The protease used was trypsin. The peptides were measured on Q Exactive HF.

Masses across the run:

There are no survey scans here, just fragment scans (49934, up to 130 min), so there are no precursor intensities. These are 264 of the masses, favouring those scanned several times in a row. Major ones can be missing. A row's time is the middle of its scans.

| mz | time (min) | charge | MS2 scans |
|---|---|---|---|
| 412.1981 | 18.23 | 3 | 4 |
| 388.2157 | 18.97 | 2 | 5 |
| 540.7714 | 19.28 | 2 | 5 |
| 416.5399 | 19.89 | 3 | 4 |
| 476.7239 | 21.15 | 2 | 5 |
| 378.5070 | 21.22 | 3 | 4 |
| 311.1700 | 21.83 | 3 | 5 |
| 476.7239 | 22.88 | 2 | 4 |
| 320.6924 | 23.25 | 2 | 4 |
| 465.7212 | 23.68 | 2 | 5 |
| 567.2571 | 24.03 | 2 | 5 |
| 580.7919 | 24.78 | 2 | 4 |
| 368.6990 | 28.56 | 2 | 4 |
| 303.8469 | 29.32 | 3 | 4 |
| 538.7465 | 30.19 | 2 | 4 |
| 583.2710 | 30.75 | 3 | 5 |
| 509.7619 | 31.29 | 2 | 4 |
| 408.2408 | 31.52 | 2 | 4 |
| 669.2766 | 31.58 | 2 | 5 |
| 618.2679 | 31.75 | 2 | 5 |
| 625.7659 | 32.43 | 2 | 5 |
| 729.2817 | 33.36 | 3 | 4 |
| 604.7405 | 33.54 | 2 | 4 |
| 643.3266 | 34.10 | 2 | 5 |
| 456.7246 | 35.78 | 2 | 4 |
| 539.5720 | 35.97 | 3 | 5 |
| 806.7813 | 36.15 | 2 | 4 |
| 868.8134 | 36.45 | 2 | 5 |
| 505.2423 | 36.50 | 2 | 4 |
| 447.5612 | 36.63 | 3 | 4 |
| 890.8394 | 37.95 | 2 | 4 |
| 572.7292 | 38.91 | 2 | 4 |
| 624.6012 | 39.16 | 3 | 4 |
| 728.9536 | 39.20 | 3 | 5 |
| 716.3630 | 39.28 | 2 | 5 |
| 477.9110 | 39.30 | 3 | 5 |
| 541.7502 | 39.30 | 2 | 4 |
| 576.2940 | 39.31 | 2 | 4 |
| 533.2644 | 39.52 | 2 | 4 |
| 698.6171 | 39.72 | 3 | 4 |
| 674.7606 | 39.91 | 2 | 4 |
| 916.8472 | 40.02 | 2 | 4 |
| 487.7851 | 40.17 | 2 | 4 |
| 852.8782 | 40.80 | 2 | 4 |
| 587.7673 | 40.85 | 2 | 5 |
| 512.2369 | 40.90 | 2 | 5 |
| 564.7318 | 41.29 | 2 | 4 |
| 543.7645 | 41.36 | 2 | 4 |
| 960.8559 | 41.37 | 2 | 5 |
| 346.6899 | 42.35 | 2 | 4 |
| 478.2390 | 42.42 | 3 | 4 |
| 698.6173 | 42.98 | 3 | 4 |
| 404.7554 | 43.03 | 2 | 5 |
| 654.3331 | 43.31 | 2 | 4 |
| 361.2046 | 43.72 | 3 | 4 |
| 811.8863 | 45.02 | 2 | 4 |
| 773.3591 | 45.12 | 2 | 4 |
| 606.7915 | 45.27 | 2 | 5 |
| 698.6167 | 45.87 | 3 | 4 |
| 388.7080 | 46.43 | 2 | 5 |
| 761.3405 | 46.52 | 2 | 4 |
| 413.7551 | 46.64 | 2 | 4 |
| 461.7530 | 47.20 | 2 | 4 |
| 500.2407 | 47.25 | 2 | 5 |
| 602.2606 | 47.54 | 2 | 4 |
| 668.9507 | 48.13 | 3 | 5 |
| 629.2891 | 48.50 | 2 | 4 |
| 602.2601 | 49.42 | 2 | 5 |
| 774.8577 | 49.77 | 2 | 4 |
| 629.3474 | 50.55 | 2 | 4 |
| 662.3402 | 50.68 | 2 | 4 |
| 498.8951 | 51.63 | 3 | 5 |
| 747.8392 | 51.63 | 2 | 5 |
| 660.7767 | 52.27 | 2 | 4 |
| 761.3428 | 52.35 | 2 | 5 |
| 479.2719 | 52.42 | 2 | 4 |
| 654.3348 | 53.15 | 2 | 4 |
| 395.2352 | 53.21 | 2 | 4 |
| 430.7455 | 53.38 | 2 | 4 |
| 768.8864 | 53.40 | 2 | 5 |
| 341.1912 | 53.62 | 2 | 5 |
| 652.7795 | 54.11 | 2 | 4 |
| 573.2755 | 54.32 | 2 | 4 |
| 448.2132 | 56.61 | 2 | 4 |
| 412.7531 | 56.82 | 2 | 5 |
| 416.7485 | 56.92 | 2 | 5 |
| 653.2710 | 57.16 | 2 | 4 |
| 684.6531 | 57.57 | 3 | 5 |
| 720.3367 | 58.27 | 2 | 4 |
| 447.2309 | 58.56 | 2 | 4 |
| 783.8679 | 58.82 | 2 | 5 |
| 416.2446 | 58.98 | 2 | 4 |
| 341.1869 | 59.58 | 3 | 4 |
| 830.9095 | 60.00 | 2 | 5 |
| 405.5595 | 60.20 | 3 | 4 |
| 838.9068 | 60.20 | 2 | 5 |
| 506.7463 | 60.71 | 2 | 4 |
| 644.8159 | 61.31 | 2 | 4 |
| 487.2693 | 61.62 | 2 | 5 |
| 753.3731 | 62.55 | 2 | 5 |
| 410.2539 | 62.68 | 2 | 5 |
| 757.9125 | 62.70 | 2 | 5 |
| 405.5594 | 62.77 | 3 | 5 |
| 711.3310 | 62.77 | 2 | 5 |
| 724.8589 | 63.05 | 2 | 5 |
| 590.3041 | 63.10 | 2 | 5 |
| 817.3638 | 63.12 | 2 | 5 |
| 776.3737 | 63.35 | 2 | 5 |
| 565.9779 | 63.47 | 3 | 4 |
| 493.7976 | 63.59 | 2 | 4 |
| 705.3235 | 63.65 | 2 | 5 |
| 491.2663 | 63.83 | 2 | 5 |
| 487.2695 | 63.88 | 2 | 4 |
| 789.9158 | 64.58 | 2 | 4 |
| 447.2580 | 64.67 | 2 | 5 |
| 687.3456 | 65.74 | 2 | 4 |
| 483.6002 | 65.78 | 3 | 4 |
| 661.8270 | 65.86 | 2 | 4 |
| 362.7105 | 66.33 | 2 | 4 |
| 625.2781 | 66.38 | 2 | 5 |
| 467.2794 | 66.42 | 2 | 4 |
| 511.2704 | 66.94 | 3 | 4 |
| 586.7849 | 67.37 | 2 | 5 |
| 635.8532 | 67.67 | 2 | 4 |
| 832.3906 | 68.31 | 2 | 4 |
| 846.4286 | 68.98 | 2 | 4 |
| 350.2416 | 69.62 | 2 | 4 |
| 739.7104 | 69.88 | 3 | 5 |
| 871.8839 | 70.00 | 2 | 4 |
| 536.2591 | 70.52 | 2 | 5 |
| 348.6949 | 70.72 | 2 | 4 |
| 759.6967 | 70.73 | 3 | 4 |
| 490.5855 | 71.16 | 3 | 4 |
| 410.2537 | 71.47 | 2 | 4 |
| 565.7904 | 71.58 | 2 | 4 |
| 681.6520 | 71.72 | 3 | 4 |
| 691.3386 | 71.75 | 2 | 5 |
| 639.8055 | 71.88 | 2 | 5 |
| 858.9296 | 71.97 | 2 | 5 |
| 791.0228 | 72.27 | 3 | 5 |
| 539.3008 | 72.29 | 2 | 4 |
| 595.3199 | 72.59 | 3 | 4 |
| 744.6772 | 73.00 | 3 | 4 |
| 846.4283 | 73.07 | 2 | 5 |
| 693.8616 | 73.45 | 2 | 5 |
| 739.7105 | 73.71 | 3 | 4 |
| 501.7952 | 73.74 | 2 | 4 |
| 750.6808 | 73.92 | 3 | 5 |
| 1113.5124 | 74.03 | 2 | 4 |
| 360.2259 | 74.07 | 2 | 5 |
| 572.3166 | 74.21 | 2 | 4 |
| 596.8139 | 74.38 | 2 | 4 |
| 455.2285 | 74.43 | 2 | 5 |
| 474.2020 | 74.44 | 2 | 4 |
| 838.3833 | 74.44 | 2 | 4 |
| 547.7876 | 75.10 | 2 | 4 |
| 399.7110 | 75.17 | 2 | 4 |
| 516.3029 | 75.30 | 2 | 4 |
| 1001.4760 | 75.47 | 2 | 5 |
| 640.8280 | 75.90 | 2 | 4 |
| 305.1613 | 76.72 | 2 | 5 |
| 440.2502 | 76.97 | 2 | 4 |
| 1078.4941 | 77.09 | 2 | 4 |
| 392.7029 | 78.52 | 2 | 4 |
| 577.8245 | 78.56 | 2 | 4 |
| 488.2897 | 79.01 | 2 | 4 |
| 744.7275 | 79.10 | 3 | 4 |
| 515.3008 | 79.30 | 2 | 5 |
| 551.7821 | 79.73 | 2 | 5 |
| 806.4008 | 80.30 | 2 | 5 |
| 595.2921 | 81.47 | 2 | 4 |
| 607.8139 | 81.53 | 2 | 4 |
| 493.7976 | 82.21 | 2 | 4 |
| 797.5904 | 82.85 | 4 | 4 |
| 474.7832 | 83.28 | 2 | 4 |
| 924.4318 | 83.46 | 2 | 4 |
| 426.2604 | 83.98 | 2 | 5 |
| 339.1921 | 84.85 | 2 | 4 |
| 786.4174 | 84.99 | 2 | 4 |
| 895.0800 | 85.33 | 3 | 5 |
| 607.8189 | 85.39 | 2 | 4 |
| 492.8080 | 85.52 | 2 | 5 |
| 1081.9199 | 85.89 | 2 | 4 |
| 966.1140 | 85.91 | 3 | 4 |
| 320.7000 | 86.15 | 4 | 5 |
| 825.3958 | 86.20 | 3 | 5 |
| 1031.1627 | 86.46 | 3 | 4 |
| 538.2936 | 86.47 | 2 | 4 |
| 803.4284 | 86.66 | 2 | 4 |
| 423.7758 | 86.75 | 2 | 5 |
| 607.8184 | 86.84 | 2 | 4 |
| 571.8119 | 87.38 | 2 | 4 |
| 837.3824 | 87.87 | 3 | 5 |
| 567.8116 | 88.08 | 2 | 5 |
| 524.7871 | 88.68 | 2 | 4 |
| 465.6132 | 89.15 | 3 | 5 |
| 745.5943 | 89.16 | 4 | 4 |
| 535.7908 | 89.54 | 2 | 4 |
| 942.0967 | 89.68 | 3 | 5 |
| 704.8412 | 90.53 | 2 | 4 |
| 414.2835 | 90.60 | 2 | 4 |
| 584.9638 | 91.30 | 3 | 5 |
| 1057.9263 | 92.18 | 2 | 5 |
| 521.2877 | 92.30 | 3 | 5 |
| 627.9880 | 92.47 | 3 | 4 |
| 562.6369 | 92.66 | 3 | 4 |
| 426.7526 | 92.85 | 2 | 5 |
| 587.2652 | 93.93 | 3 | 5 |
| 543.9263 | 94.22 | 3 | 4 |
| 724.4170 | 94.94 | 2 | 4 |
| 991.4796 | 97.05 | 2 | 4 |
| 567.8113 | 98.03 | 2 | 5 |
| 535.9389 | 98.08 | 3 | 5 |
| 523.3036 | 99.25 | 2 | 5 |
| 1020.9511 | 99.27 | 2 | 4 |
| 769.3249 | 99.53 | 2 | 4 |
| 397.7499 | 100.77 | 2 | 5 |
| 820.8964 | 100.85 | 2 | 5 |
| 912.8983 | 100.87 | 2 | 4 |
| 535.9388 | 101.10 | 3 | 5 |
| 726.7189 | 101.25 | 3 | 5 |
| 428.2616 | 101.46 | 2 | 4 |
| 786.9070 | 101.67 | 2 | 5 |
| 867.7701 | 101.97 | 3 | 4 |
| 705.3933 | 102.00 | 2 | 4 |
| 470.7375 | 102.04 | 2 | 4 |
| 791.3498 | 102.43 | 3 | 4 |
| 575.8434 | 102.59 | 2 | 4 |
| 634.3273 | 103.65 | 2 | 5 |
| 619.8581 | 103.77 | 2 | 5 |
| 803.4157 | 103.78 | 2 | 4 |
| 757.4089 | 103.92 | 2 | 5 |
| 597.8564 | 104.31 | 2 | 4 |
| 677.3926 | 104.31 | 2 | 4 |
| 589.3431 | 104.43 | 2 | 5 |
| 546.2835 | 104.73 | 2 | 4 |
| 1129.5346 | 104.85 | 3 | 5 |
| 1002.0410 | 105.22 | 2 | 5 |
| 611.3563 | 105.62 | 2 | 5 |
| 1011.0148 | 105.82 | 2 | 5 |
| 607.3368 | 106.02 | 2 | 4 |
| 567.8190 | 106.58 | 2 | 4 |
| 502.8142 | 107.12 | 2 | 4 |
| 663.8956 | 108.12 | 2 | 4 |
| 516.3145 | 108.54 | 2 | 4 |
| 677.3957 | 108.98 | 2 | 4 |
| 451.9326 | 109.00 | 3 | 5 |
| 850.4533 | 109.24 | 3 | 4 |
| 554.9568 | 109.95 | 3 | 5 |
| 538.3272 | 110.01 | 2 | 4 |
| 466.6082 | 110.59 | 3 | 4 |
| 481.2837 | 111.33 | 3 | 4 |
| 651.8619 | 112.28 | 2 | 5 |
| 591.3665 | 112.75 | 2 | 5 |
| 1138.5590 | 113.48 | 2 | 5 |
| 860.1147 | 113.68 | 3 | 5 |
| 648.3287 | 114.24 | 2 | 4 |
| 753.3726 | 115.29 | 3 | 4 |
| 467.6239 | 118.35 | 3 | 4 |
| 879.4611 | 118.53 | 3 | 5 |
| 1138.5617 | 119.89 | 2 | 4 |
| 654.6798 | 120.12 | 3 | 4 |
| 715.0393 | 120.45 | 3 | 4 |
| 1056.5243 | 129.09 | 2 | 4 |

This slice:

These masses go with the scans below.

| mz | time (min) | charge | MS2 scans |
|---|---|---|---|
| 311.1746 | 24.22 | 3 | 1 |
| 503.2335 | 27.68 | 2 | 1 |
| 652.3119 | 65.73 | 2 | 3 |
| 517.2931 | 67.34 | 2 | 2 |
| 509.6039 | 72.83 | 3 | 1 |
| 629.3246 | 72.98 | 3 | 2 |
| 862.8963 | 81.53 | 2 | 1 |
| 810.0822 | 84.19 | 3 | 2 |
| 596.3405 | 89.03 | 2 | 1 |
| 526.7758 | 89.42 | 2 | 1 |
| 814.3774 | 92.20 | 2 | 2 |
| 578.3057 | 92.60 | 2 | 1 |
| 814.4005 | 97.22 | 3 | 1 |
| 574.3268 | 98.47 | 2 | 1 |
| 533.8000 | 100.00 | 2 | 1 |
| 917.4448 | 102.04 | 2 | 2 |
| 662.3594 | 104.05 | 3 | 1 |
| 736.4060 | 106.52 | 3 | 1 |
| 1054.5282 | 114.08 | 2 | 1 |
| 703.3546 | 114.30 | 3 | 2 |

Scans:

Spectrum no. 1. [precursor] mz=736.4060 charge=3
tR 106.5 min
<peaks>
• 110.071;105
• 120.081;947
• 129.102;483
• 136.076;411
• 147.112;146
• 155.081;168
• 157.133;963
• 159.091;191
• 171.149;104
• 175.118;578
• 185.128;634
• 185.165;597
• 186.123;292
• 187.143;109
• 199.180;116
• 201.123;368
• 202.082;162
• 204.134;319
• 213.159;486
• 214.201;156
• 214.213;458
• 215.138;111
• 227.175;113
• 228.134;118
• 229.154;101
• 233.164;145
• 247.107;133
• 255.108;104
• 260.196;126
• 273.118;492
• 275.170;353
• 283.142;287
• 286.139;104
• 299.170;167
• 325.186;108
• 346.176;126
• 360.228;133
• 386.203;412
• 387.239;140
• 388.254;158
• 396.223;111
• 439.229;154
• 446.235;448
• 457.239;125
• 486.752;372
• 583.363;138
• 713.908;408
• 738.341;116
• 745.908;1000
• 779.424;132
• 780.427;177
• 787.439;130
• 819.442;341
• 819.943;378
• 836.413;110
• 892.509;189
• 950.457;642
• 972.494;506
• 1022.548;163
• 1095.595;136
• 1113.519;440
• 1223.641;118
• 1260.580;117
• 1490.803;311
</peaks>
Peptide call: AINSAIFPGLQGGPLM(ox)HVIAGK (prob. 0.99)
Fragment ions: 745.91 y15²⁺, 157.13 a2, 120.08 immonium F, 185.13 b2, 273.12 internal-NSA, 129.10 y1-H2O, 386.20 b4, 713.91 y15-CH4SO²⁺, 819.94 y16²⁺ iso1, 275.17 y3, 819.44 y16²⁺, 204.13 y2, 1490.80 y15, 186.12 y2-H2O, 299.17 b3, 388.25 y4, 439.23 b5-H2O, 147.11 y1, 1095.60 y11, 787.44 y16-CH4SO²⁺, 457.24 b5, 1223.64 y12, 396.22 internal-PGLQ, 325.19 internal-GGPL, 110.07 immonium H, 255.11 internal-NSA-H2O

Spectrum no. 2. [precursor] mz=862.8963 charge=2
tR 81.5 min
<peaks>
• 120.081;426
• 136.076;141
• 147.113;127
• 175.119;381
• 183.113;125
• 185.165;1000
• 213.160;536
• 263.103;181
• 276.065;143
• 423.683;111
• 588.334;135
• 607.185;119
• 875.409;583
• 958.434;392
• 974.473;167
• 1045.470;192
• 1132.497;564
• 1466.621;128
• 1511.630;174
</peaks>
Peptide call: LVFDC(cam)DVGDDAQIEK with an M+1 precursor (prob. 0.90)
Fragment ions: 185.17 a2, 875.41 y8, 213.16 b2, 120.08 immonium F, 263.10 internal-FD, 1511.63 y13, 974.47 y9, 276.07 internal-DC(cam), 588.33 y5, 147.11 y1

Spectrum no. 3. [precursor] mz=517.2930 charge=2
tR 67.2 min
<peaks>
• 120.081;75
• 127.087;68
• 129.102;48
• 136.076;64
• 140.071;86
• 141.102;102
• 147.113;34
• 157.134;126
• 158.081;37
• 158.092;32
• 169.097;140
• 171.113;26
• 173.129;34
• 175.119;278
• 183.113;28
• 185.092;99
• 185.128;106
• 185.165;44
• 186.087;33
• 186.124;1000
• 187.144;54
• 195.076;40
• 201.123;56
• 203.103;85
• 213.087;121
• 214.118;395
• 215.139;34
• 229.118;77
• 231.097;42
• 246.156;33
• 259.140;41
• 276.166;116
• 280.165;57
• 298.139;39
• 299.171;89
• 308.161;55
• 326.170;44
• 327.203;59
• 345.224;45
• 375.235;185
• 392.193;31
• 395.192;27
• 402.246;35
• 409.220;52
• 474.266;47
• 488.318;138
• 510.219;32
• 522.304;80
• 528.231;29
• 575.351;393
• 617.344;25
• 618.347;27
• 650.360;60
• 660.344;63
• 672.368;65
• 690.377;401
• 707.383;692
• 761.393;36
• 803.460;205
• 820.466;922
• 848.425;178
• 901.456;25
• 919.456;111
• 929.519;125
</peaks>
Peptide call: NVIGQIYAR (prob. 0.99)
Fragment ions: 186.12 a2, 820.47 y7, 707.38 y6, 214.12 b2, 175.12 y1, 299.17 internal-IGQ, 522.30 y4, 136.08 immonium Y, 650.36 y5, 327.20 b3, 409.22 y3, 186.09 internal-GQ, 246.16 y2, 158.09 y1-NH3, 392.19 y3-NH3, 171.11 internal-IG

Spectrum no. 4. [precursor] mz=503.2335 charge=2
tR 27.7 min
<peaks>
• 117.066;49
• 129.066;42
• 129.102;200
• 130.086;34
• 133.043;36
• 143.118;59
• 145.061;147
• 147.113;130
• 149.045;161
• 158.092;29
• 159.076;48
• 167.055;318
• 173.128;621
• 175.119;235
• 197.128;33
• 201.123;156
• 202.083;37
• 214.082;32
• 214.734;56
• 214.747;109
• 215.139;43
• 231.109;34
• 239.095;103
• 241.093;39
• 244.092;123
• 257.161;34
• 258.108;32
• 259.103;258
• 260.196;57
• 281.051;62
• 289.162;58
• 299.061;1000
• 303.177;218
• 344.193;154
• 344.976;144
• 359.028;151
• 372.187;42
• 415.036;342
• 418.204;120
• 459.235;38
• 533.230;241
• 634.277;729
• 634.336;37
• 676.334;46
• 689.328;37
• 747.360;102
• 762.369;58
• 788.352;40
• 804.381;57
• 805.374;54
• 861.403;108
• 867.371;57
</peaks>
Peptide call: SGGGITDDAGR (prob. 0.99)
Fragment ions: 634.28 y6, 259.10 b4, 533.23 y5, 175.12 y1, 303.18 y3, 344.19 a5, 145.06 b2, 244.09 internal-DAG, 418.20 y4, 861.40 y9, 747.36 y7, 804.38 y8, 117.07 a2, 372.19 b5, 241.09 b4-H2O, 202.08 b3, 231.11 a4, 158.09 y1-NH3

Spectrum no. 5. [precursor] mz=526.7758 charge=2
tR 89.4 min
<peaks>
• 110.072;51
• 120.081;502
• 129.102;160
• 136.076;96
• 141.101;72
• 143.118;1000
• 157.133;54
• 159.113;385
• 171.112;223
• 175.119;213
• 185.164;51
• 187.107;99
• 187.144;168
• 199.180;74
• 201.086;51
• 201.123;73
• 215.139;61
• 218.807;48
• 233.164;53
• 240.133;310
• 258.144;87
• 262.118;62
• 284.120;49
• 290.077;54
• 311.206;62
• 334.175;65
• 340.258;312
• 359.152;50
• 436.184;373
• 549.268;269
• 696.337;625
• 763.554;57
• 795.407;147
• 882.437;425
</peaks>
Peptide call: GLSVFLC(cam)EK (prob. 0.99)
Fragment ions: 143.12 a2, 696.34 y5, 120.08 immonium F, 882.44 y7, 159.11 internal-SV-CO, 436.18 y3, 240.13 b3-H2O, 549.27 y4, 171.11 b2, 129.10 y1-H2O, 795.41 y6, 187.11 internal-SV, 258.14 b3, 201.12 internal-LS, 334.18 internal-SVF, 290.08 internal-C(cam)E

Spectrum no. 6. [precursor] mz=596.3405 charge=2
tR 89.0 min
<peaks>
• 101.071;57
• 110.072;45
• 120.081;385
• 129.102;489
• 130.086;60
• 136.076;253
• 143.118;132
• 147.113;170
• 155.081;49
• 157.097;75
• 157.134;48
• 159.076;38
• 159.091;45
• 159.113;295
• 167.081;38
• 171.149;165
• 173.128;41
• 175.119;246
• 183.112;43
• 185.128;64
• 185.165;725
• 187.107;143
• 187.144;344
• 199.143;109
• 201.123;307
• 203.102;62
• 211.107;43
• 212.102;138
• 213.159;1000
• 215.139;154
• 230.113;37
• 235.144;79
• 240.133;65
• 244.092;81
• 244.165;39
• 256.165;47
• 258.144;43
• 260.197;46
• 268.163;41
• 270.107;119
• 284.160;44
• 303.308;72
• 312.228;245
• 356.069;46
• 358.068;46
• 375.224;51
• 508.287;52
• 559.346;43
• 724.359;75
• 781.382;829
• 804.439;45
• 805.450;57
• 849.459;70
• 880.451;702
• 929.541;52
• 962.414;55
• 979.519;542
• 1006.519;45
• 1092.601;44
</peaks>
Peptide call: VLVVGSEVFSR (prob. 0.99)
Fragment ions: 213.16 b2, 781.38 y7, 185.17 a2, 880.45 y8, 979.52 y9, 129.10 internal-VG-CO, 120.08 immonium F, 175.12 y1, 312.23 b3, 171.15 internal-VV-CO, 199.14 internal-VV, 724.36 y6, 157.10 internal-VG, 508.29 y4, 256.17 internal-VVG, 1092.60 y10

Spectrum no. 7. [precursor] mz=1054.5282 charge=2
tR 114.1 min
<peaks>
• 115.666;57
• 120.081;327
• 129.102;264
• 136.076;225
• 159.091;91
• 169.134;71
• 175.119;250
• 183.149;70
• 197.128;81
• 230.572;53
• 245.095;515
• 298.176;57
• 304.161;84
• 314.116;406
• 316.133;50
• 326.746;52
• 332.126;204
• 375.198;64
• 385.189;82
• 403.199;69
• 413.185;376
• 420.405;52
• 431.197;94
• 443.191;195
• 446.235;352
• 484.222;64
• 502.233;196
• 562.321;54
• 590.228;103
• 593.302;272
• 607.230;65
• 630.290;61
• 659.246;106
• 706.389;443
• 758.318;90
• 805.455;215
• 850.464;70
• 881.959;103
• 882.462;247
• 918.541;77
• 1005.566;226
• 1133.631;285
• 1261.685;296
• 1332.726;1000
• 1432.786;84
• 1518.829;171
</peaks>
Peptide call: (pyro)-QYAPM(ox)SVAQQSLVLFAAER (prob. 0.99)
Fragment ions: 1332.73 y12, 245.10 internal-PM(ox), 706.39 y6, 314.12 internal-PM(ox)S-H2O, 446.24 y4, 120.08 immonium F, 1261.69 y11, 1133.63 y10, 593.30 y5, 175.12 y1, 1005.57 y9, 136.08 immonium Y, 805.46 y7, 332.13 internal-PM(ox)S, 502.23 internal-PM(ox)SVA, 443.19 b4, 1518.83 y14, 659.25 b6-H2O, 590.23 b5, 881.96 y16²⁺, 431.20 internal-PM(ox)SV, 758.32 b7-H2O, 304.16 y2, 918.54 y8, 375.20 y3, 630.29 internal-PM(ox)SVAQ, 316.13 internal-APM(ox)

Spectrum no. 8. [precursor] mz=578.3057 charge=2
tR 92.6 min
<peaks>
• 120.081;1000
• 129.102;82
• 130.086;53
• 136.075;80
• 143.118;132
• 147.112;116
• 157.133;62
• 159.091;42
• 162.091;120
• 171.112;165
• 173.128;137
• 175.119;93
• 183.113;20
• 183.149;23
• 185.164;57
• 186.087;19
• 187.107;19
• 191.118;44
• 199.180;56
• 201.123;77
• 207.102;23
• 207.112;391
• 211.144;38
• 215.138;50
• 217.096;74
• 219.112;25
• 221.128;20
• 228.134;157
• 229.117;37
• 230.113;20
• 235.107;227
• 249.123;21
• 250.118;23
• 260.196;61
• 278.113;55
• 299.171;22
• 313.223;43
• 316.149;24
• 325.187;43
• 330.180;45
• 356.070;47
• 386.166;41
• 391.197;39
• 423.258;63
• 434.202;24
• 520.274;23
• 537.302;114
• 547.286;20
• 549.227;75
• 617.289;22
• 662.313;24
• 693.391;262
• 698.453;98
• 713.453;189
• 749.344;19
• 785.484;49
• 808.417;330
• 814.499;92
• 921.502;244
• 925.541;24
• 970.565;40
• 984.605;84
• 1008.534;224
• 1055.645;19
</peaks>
Peptide call: FSLDGVNYIK (prob. 0.99)
Fragment ions: 120.08 immonium F, 207.11 a2, 808.42 y7, 693.39 y6, 921.50 y8, 235.11 b2, 1008.53 y9, 173.13 internal-SL-CO, 147.11 y1, 537.30 y4, 129.10 y1-H2O, 136.08 immonium Y, 201.12 internal-SL, 217.10 b2-H2O, 423.26 y3, 260.20 y2, 278.11 internal-NY, 130.09 y1-NH3, 330.18 b3-H2O, 386.17 internal-DGVN, 391.20 internal-NYI, 229.12 internal-LD, 316.15 internal-SLD, 434.20 internal-GVNY, 520.27 y4-NH3, 250.12 internal-NY-CO, 183.11 internal-SL-H2O

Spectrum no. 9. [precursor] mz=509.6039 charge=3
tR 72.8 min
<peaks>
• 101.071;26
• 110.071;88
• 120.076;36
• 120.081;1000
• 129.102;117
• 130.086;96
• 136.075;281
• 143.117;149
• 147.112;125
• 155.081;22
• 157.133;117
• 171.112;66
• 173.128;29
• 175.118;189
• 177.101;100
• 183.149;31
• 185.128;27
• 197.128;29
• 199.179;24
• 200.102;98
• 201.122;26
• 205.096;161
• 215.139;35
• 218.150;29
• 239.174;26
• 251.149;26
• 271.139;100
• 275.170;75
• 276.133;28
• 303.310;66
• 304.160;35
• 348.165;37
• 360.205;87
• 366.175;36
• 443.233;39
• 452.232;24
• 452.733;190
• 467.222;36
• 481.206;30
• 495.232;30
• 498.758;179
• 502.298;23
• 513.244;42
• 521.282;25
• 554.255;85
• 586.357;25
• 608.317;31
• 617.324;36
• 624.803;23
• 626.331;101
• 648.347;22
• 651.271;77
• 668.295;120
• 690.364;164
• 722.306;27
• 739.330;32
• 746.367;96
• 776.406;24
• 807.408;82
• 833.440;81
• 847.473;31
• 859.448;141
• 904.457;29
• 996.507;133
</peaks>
Peptide call: FGAAAIHIEDQVGAK (prob. 0.99)
Fragment ions: 120.08 immonium F, 498.76 y9²⁺, 690.36 y14²⁺, 205.10 b2, 859.45 y8, 996.51 y9, 147.11 y1, 129.10 y1-H2O, 157.13 internal-AI-CO, 626.33 y12²⁺, 271.14 internal-GAAA, 177.10 a2, 200.10 internal-GAA, 130.09 y1-NH3, 746.37 y7, 110.07 immonium H, 275.17 y3, 617.32 y6, 218.15 y2, 276.13 b3, 185.13 internal-AI, 101.07 immonium Q, 201.12 y2-NH3, 251.15 internal-IH, 502.30 y5

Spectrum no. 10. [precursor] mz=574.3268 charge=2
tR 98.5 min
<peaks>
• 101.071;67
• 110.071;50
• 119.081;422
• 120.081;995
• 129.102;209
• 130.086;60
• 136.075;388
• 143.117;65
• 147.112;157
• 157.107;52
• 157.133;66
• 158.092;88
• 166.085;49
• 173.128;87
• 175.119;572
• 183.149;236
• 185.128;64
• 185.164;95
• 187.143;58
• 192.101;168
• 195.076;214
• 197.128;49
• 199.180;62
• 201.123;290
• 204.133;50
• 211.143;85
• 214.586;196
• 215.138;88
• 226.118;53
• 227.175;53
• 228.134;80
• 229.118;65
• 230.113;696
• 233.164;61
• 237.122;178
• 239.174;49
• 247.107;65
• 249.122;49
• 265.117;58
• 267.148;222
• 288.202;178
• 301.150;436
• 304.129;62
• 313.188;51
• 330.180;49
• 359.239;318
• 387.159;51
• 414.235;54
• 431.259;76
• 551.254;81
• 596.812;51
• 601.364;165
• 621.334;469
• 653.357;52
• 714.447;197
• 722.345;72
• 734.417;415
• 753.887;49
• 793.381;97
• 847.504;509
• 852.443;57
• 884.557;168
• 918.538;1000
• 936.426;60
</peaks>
Peptide call: TQALIFDAIR (prob. 0.99)
Fragment ions: 918.54 y8, 120.08 immonium F, 230.11 b2, 175.12 y1, 847.50 y7, 621.33 y5, 301.15 b3, 734.42 y6, 359.24 y3, 288.20 y2, 158.09 y1-NH3, 101.07 immonium Q, 157.13 internal-AL-CO, 185.13 internal-AL, 199.18 internal-LI-CO, 414.24 b4, 227.18 internal-LI, 157.11 y1-H2O, 313.19 internal-QAL

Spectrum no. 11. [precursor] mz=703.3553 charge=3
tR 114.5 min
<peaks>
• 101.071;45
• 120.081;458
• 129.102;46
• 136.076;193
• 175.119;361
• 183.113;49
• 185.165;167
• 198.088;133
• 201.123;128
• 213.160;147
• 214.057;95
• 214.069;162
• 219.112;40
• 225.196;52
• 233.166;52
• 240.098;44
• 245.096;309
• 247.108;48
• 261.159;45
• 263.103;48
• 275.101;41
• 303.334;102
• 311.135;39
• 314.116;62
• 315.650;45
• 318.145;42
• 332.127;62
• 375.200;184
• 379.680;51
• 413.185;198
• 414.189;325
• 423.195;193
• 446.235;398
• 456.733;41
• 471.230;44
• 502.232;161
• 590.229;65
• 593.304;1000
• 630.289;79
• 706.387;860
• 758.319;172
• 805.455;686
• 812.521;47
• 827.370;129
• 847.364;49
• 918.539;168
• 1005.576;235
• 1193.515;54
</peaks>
Same neutral mass as scan 7, at another charge and at about the same time. The peaks in common include scan 7's y1, y3, y4, y5, y6, y7, y8 and y9.
Peptide call: (pyro)-QYAPM(ox)SVAQQSLVLFAAER (prob. 0.99)
Fragment ions: 593.30 y5, 706.39 y6, 805.46 y7, 120.08 immonium F, 446.24 y4, 175.12 y1, 245.10 internal-PM(ox), 1005.58 y9, 136.08 immonium Y, 375.20 y3, 758.32 b7-H2O, 918.54 y8, 185.17 internal-LV-CO, 502.23 internal-PM(ox)SVA, 213.16 internal-LV, 201.12 internal-SL, 630.29 internal-PM(ox)SVAQ, 590.23 b5, 332.13 internal-PM(ox)S, 314.12 internal-PM(ox)S-H2O, 233.17 internal-LF-CO, 847.36 b8, 183.11 internal-SL-H2O, 247.11 a2, 261.16 internal-LF, 101.07 immonium Q, 318.15 a3, 275.10 b2, 219.11 internal-FA

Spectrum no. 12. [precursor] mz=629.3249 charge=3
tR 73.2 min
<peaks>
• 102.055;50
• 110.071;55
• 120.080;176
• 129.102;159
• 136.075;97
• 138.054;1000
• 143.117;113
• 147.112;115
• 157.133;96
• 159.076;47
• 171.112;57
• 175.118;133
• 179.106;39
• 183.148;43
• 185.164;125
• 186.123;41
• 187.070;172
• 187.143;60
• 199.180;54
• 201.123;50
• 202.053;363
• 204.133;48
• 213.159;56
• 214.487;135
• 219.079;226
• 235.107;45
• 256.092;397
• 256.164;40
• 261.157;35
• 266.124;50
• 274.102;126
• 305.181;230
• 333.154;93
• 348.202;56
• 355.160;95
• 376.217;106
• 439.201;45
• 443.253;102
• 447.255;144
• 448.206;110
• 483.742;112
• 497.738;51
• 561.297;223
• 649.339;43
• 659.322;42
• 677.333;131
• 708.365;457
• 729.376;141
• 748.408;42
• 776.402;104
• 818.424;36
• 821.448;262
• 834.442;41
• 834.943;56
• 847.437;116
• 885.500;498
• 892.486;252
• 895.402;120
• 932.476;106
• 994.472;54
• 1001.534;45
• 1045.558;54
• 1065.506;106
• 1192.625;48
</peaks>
Peptide call: AM(ox)PLHQSNVAIFNAATGK (prob. 0.50) / AM(ox)PIHQSNVAIFNAATGK (prob. 0.50)
These differ only by I and L, which have the same mass.
Fragment ions for the leading candidate: 708.37 y7, 821.45 y8, 892.49 y9, 305.18 y3, 219.08 b2, 561.30 y6, 120.08 immonium F, 129.10 y1-H2O, 447.26 y5, 729.38 y14²⁺, 677.33 internal-PLHQSN, 895.40 b8, 147.11 y1, 448.21 b8²⁺, 1065.51 b10, 376.22 y4, 333.15 internal-FNA, 834.94 y16²⁺ iso1, 348.20 internal-PLH, 110.07 immonium H, 994.47 b9, 497.74 b9²⁺, 1192.63 y12, 204.13 y2, 439.20 b8-H2O²⁺, 186.12 y2-H2O, 834.44 y16²⁺

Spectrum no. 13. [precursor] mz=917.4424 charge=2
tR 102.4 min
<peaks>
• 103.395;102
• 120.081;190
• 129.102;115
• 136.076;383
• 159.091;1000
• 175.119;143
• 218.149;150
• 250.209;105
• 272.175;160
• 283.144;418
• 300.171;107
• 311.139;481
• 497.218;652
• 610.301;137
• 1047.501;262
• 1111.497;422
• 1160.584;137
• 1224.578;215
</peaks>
Peptide call: FYWLISDQM(ox)DTTVAK (prob. 0.90)
Fragment ions: 159.09 immonium W, 497.22 b3, 311.14 b2, 1111.50 y10, 283.14 a2, 136.08 immonium Y, 1047.50 y10-CH4SO, 1224.58 y11, 120.08 immonium F, 272.18 internal-WL-CO, 218.15 y2, 1160.58 y11-CH4SO, 610.30 b4, 129.10 y1-H2O, 300.17 internal-WL

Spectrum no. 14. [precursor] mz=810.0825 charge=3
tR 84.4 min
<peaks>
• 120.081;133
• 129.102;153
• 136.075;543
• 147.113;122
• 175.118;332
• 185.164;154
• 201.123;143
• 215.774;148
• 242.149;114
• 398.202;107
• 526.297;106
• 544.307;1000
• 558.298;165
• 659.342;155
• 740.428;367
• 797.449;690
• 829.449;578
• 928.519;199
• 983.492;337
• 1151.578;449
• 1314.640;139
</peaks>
Peptide call: LVGYAHAGVDPAYM(ox)GIGPVPATQK (prob. 0.90)
Fragment ions: 544.31 y5, 797.45 y8, 136.08 immonium Y, 1151.58 b12, 740.43 y7, 983.49 b10, 185.16 a2, 129.10 y1-H2O, 1314.64 b13, 147.11 y1, 398.20 internal-PATQ, 526.30 y5-H2O

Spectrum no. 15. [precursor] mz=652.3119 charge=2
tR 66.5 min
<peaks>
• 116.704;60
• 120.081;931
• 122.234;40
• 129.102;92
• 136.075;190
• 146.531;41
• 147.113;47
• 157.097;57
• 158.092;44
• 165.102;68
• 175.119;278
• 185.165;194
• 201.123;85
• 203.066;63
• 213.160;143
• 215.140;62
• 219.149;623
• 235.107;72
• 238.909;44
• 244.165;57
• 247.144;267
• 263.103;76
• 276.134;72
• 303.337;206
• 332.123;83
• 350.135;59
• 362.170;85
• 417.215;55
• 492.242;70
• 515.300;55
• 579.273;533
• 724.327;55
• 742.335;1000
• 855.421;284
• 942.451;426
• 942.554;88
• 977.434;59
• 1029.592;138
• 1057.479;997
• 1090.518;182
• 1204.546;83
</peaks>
Peptide call: VFDSLYSTSER (prob. 0.99)
Fragment ions: 742.34 y6, 1057.48 y9, 120.08 immonium F, 219.15 a2, 579.27 y5, 942.45 y8, 855.42 y7, 175.12 y1, 247.14 b2, 136.08 immonium Y, 201.12 internal-SL, 362.17 b3, 332.12 internal-FDS-H2O, 1204.55 y10, 263.10 internal-FD, 235.11 internal-FD-CO, 492.24 y4, 203.07 internal-DS, 350.14 internal-FDS, 724.33 y6-H2O, 158.09 y1-NH3

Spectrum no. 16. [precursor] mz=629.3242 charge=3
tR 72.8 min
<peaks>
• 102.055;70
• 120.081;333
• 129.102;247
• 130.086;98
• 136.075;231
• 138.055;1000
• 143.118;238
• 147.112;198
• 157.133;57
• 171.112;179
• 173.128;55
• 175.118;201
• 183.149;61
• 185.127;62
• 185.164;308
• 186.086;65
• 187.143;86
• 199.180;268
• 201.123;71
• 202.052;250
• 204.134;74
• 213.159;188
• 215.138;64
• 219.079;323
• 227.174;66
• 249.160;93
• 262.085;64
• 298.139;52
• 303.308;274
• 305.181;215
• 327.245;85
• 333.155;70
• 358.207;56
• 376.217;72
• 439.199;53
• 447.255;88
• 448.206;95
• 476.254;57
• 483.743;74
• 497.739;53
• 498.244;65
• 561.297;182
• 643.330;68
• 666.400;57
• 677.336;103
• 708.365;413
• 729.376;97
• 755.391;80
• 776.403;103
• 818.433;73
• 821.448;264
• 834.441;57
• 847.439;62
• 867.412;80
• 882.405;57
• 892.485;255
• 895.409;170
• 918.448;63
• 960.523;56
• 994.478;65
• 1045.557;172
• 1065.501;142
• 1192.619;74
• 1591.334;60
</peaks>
Peptide call: AM(ox)PLHQSNVAIFNAATGK (prob. 0.50) / AM(ox)PIHQSNVAIFNAATGK (prob. 0.50)
These differ only by I and L, which have the same mass.
Fragment ions for the leading candidate: 708.37 y7, 120.08 immonium F, 219.08 b2, 821.45 y8, 892.49 y9, 129.10 y1-H2O, 305.18 y3, 147.11 y1, 561.30 y6, 895.41 b8, 1065.50 b10, 677.34 internal-PLHQSN, 130.09 y1-NH3, 729.38 y14²⁺, 448.21 b8²⁺, 447.26 y5, 867.41 a8, 1192.62 y12, 204.13 y2, 376.22 y4, 333.16 internal-FNA, 994.48 b9, 498.24 b9²⁺ iso1, 834.44 y16²⁺, 358.21 y4-H2O, 439.20 b8-H2O²⁺, 497.74 b9²⁺

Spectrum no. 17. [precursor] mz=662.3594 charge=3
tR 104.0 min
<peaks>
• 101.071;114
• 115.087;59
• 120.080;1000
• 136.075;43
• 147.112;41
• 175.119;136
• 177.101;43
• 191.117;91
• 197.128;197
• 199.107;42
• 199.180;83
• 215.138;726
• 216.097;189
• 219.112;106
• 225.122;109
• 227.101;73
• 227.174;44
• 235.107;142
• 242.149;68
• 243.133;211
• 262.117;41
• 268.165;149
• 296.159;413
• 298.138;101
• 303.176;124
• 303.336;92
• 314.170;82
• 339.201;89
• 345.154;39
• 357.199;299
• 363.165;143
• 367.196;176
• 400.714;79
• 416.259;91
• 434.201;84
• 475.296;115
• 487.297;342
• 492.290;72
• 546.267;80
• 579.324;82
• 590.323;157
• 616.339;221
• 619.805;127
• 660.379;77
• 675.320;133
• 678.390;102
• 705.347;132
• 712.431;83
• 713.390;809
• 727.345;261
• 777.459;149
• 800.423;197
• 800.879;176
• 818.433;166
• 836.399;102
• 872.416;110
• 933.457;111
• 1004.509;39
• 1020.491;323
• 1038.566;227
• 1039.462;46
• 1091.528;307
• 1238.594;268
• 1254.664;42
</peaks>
Peptide call: IGAIHSVVFGGFSPEALAGR (prob. 0.99)
Fragment ions: 120.08 immonium F, 713.39 y7, 487.30 y5, 357.20 y7²⁺, 1038.57 b11, 616.34 y6, 800.42 y8, 777.46 b8, 175.12 y1, 303.18 y3, 678.39 b7, 298.14 internal-PEA, 416.26 y4, 579.32 b6, 400.71 y8²⁺, 660.38 b7-H2O, 492.29 b5, 242.15 b3, 1254.66 b13-H2O, 262.12 internal-FGG, 1004.51 y10
Looks chimeric with: ELAAFSQFASDLDDATRK (3+, m/z 662.32): 147.11 y1, 243.13 b2, 314.17 b3, 475.30 y4, 590.32 y5, 705.35 y6, 818.43 y7, 933.46 y8, 1020.49 y9, 1091.53 y10, 1238.59 y11

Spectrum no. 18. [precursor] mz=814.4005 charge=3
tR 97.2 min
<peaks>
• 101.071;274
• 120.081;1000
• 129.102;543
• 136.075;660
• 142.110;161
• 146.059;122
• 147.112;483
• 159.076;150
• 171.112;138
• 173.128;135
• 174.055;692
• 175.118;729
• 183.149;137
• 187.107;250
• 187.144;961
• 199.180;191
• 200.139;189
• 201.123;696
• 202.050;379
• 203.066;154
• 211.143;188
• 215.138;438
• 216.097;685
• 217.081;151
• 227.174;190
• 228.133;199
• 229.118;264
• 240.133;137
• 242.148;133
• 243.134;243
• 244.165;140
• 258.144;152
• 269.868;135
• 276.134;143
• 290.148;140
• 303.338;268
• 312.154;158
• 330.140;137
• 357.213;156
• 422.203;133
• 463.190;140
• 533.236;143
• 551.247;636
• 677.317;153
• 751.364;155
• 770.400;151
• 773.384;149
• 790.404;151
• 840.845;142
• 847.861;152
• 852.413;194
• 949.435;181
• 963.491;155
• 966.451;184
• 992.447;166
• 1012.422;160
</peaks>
Peptide call: TLNNSFIILDESQNTTVEQM(ox)K (prob. 0.90)
Fragment ions: 120.08 immonium F, 187.14 a2, 551.25 y4, 129.10 y1-H2O, 147.11 y1, 215.14 b2, 101.07 immonium Q, 852.41 y7, 966.45 y8, 949.44 y8-NH3, 312.15 b3-NH3, 751.36 y6, 677.32 b6, 790.40 b7, 773.38 b7-NH3, 533.24 y4-H2O, 276.13 y2-H2O, 463.19 internal-NNSF, 330.14 internal-SQN, 422.20 y3

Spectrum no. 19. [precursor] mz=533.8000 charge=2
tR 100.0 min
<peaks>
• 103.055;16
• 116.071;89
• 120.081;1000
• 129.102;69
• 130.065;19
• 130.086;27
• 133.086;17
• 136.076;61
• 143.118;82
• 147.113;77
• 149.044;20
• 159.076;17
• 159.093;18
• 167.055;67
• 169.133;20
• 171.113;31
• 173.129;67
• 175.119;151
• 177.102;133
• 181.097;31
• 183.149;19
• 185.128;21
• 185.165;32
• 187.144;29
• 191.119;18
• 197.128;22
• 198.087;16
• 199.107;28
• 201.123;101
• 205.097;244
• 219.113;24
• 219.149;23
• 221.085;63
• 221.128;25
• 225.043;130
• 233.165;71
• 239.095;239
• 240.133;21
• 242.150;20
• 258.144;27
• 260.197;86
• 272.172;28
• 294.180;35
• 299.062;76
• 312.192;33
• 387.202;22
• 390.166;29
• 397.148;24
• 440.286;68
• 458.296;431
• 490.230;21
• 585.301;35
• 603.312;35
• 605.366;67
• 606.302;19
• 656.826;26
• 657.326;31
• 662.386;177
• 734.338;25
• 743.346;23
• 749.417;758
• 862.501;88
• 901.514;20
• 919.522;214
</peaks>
Peptide call: FGISGFPTLK (prob. 0.99)
Fragment ions: 120.08 immonium F, 749.42 y7, 458.30 y4, 205.10 b2, 919.52 y9, 662.39 y6, 177.10 a2, 201.12 internal-IS, 862.50 y8, 260.20 y2, 143.12 internal-GI-CO, 147.11 y1, 129.10 y1-H2O, 440.29 y4-H2O, 605.37 y5, 173.13 internal-IS-CO, 294.18 y5-H2O²⁺, 312.19 internal-PTL, 171.11 internal-GI, 181.10 internal-PT-H2O, 199.11 internal-PT, 130.09 y1-NH3, 258.14 internal-GIS, 387.20 b4-H2O, 240.13 internal-GIS-H2O, 901.51 y9-H2O

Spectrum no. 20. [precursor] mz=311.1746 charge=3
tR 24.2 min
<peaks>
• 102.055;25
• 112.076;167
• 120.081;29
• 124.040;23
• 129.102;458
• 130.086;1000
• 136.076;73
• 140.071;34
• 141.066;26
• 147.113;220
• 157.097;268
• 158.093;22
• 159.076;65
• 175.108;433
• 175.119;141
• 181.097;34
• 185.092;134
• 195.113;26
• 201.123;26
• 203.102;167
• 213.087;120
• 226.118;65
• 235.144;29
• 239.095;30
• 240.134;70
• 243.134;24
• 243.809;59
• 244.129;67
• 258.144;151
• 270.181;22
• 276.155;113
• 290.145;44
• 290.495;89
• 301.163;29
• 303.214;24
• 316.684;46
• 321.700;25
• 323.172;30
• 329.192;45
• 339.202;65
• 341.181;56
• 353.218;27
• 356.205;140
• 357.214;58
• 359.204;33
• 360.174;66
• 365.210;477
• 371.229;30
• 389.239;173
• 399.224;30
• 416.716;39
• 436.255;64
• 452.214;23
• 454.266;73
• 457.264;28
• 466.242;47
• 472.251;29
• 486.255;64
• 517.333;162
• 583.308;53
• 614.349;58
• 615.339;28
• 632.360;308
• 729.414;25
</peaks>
Peptide call: TTPDKLEK (prob. 0.99)
Fragment ions: 130.09 y1-NH3, 365.21 y6²⁺, 129.10 y1-H2O, 175.11 a2, 632.36 y5, 147.11 y1, 389.24 y3, 203.10 b2, 517.33 y4, 258.14 y2-H2O, 356.21 y6-H2O²⁺, 185.09 b2-H2O, 213.09 internal-PD, 276.16 y2, 454.27 internal-PDKL, 244.13 internal-DK, 486.26 internal-DKLE, 243.81 y6³⁺, 357.21 internal-DKL, 614.35 y5-H2O, 341.18 internal-PDK, 583.31 internal-PDKLE, 316.68 y5²⁺, 371.23 y3-H2O, 615.34 y5-NH3, 729.41 y6, 102.06 immonium E, 243.13 internal-LE

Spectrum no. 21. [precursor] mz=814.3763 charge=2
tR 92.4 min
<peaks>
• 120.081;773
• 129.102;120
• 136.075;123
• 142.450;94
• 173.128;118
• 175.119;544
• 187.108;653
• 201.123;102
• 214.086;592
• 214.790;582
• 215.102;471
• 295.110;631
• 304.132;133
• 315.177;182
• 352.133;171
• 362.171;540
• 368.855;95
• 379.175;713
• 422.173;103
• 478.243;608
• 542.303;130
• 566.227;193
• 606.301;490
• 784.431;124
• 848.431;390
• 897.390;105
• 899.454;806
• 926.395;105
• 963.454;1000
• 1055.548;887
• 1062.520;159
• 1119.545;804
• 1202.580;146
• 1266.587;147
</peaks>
Peptide call: DVFM(ox)GVDELQVGM(ox)R (prob. 0.99)
Fragment ions: 963.45 y8, 1055.55 y10-CH4SO, 899.45 y8-CH4SO, 1119.55 y10, 120.08 immonium F, 379.18 y3, 187.11 a2, 295.11 internal-FM(ox), 478.24 y4, 175.12 y1, 362.17 b3, 606.30 y5, 215.10 b2, 848.43 y7, 566.23 b5, 315.18 y3-CH4SO, 352.13 internal-FM(ox)G, 1062.52 y9, 1266.59 y11, 1202.58 y11-CH4SO, 304.13 internal-M(ox)GV, 542.30 y5-CH4SO, 784.43 y7-CH4SO

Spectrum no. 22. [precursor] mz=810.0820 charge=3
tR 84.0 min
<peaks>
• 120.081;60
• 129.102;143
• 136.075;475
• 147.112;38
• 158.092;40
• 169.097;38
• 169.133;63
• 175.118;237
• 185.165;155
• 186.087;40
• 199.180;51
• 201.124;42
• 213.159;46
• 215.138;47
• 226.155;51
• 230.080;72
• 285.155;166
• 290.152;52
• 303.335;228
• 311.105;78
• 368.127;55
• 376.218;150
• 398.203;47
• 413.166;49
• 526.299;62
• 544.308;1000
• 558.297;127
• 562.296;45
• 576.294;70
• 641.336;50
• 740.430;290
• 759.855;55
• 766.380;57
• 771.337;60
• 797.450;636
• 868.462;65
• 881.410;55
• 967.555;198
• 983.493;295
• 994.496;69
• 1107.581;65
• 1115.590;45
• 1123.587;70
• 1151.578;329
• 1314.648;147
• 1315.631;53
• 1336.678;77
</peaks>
The same precursor as scan 14 and at about the same time. The peaks in common include that scan's b10, b12, b13, y1, y5, y7 and y8.
Peptide call: LVGYAHAGVDPAYM(ox)GIGPVPATQK (prob. 0.99)
Fragment ions: 544.31 y5, 797.45 y8, 136.08 immonium Y, 1151.58 b12, 983.49 b10, 740.43 y7, 967.56 y10, 185.17 a2, 376.22 y3, 1314.65 b13, 129.10 y1-H2O, 311.11 internal-YM(ox), 576.29 b12²⁺, 1123.59 a12, 868.46 b9, 526.30 y5-H2O, 759.86 b15²⁺, 368.13 internal-YM(ox)G, 641.34 b6, 398.20 internal-PATQ, 213.16 b2, 169.10 internal-PA, 147.11 y1

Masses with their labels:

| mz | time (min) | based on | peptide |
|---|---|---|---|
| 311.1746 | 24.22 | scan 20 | TTPDKLEK |
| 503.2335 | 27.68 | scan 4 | SGGGITDDAGR |
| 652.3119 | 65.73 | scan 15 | VFDSLYSTSER |
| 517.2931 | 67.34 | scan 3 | NVIGQIYAR |
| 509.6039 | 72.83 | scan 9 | FGAAAIHIEDQVGAK |
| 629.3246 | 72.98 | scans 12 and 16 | AM(ox)PLHQSNVAIFNAATGK (I or L uncertain) |
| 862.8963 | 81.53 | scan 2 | LVFDC(cam)DVGDDAQIEK with an M+1 precursor |
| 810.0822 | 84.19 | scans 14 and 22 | LVGYAHAGVDPAYM(ox)GIGPVPATQK |
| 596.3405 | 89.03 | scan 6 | VLVVGSEVFSR |
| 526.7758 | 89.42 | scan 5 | GLSVFLC(cam)EK |
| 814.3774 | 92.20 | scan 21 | DVFM(ox)GVDELQVGM(ox)R |
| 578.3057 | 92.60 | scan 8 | FSLDGVNYIK |
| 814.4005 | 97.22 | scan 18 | TLNNSFIILDESQNTTVEQM(ox)K |
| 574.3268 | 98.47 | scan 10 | TQALIFDAIR |
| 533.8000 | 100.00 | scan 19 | FGISGFPTLK |
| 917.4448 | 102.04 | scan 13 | FYWLISDQM(ox)DTTVAK |
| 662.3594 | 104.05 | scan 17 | IGAIHSVVFGGFSPEALAGR |
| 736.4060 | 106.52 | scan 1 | AINSAIFPGLQGGPLM(ox)HVIAGK |
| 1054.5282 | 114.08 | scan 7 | (pyro)-QYAPM(ox)SVAQQSLVLFAAER |
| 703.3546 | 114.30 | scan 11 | (pyro)-QYAPM(ox)SVAQQSLVLFAAER |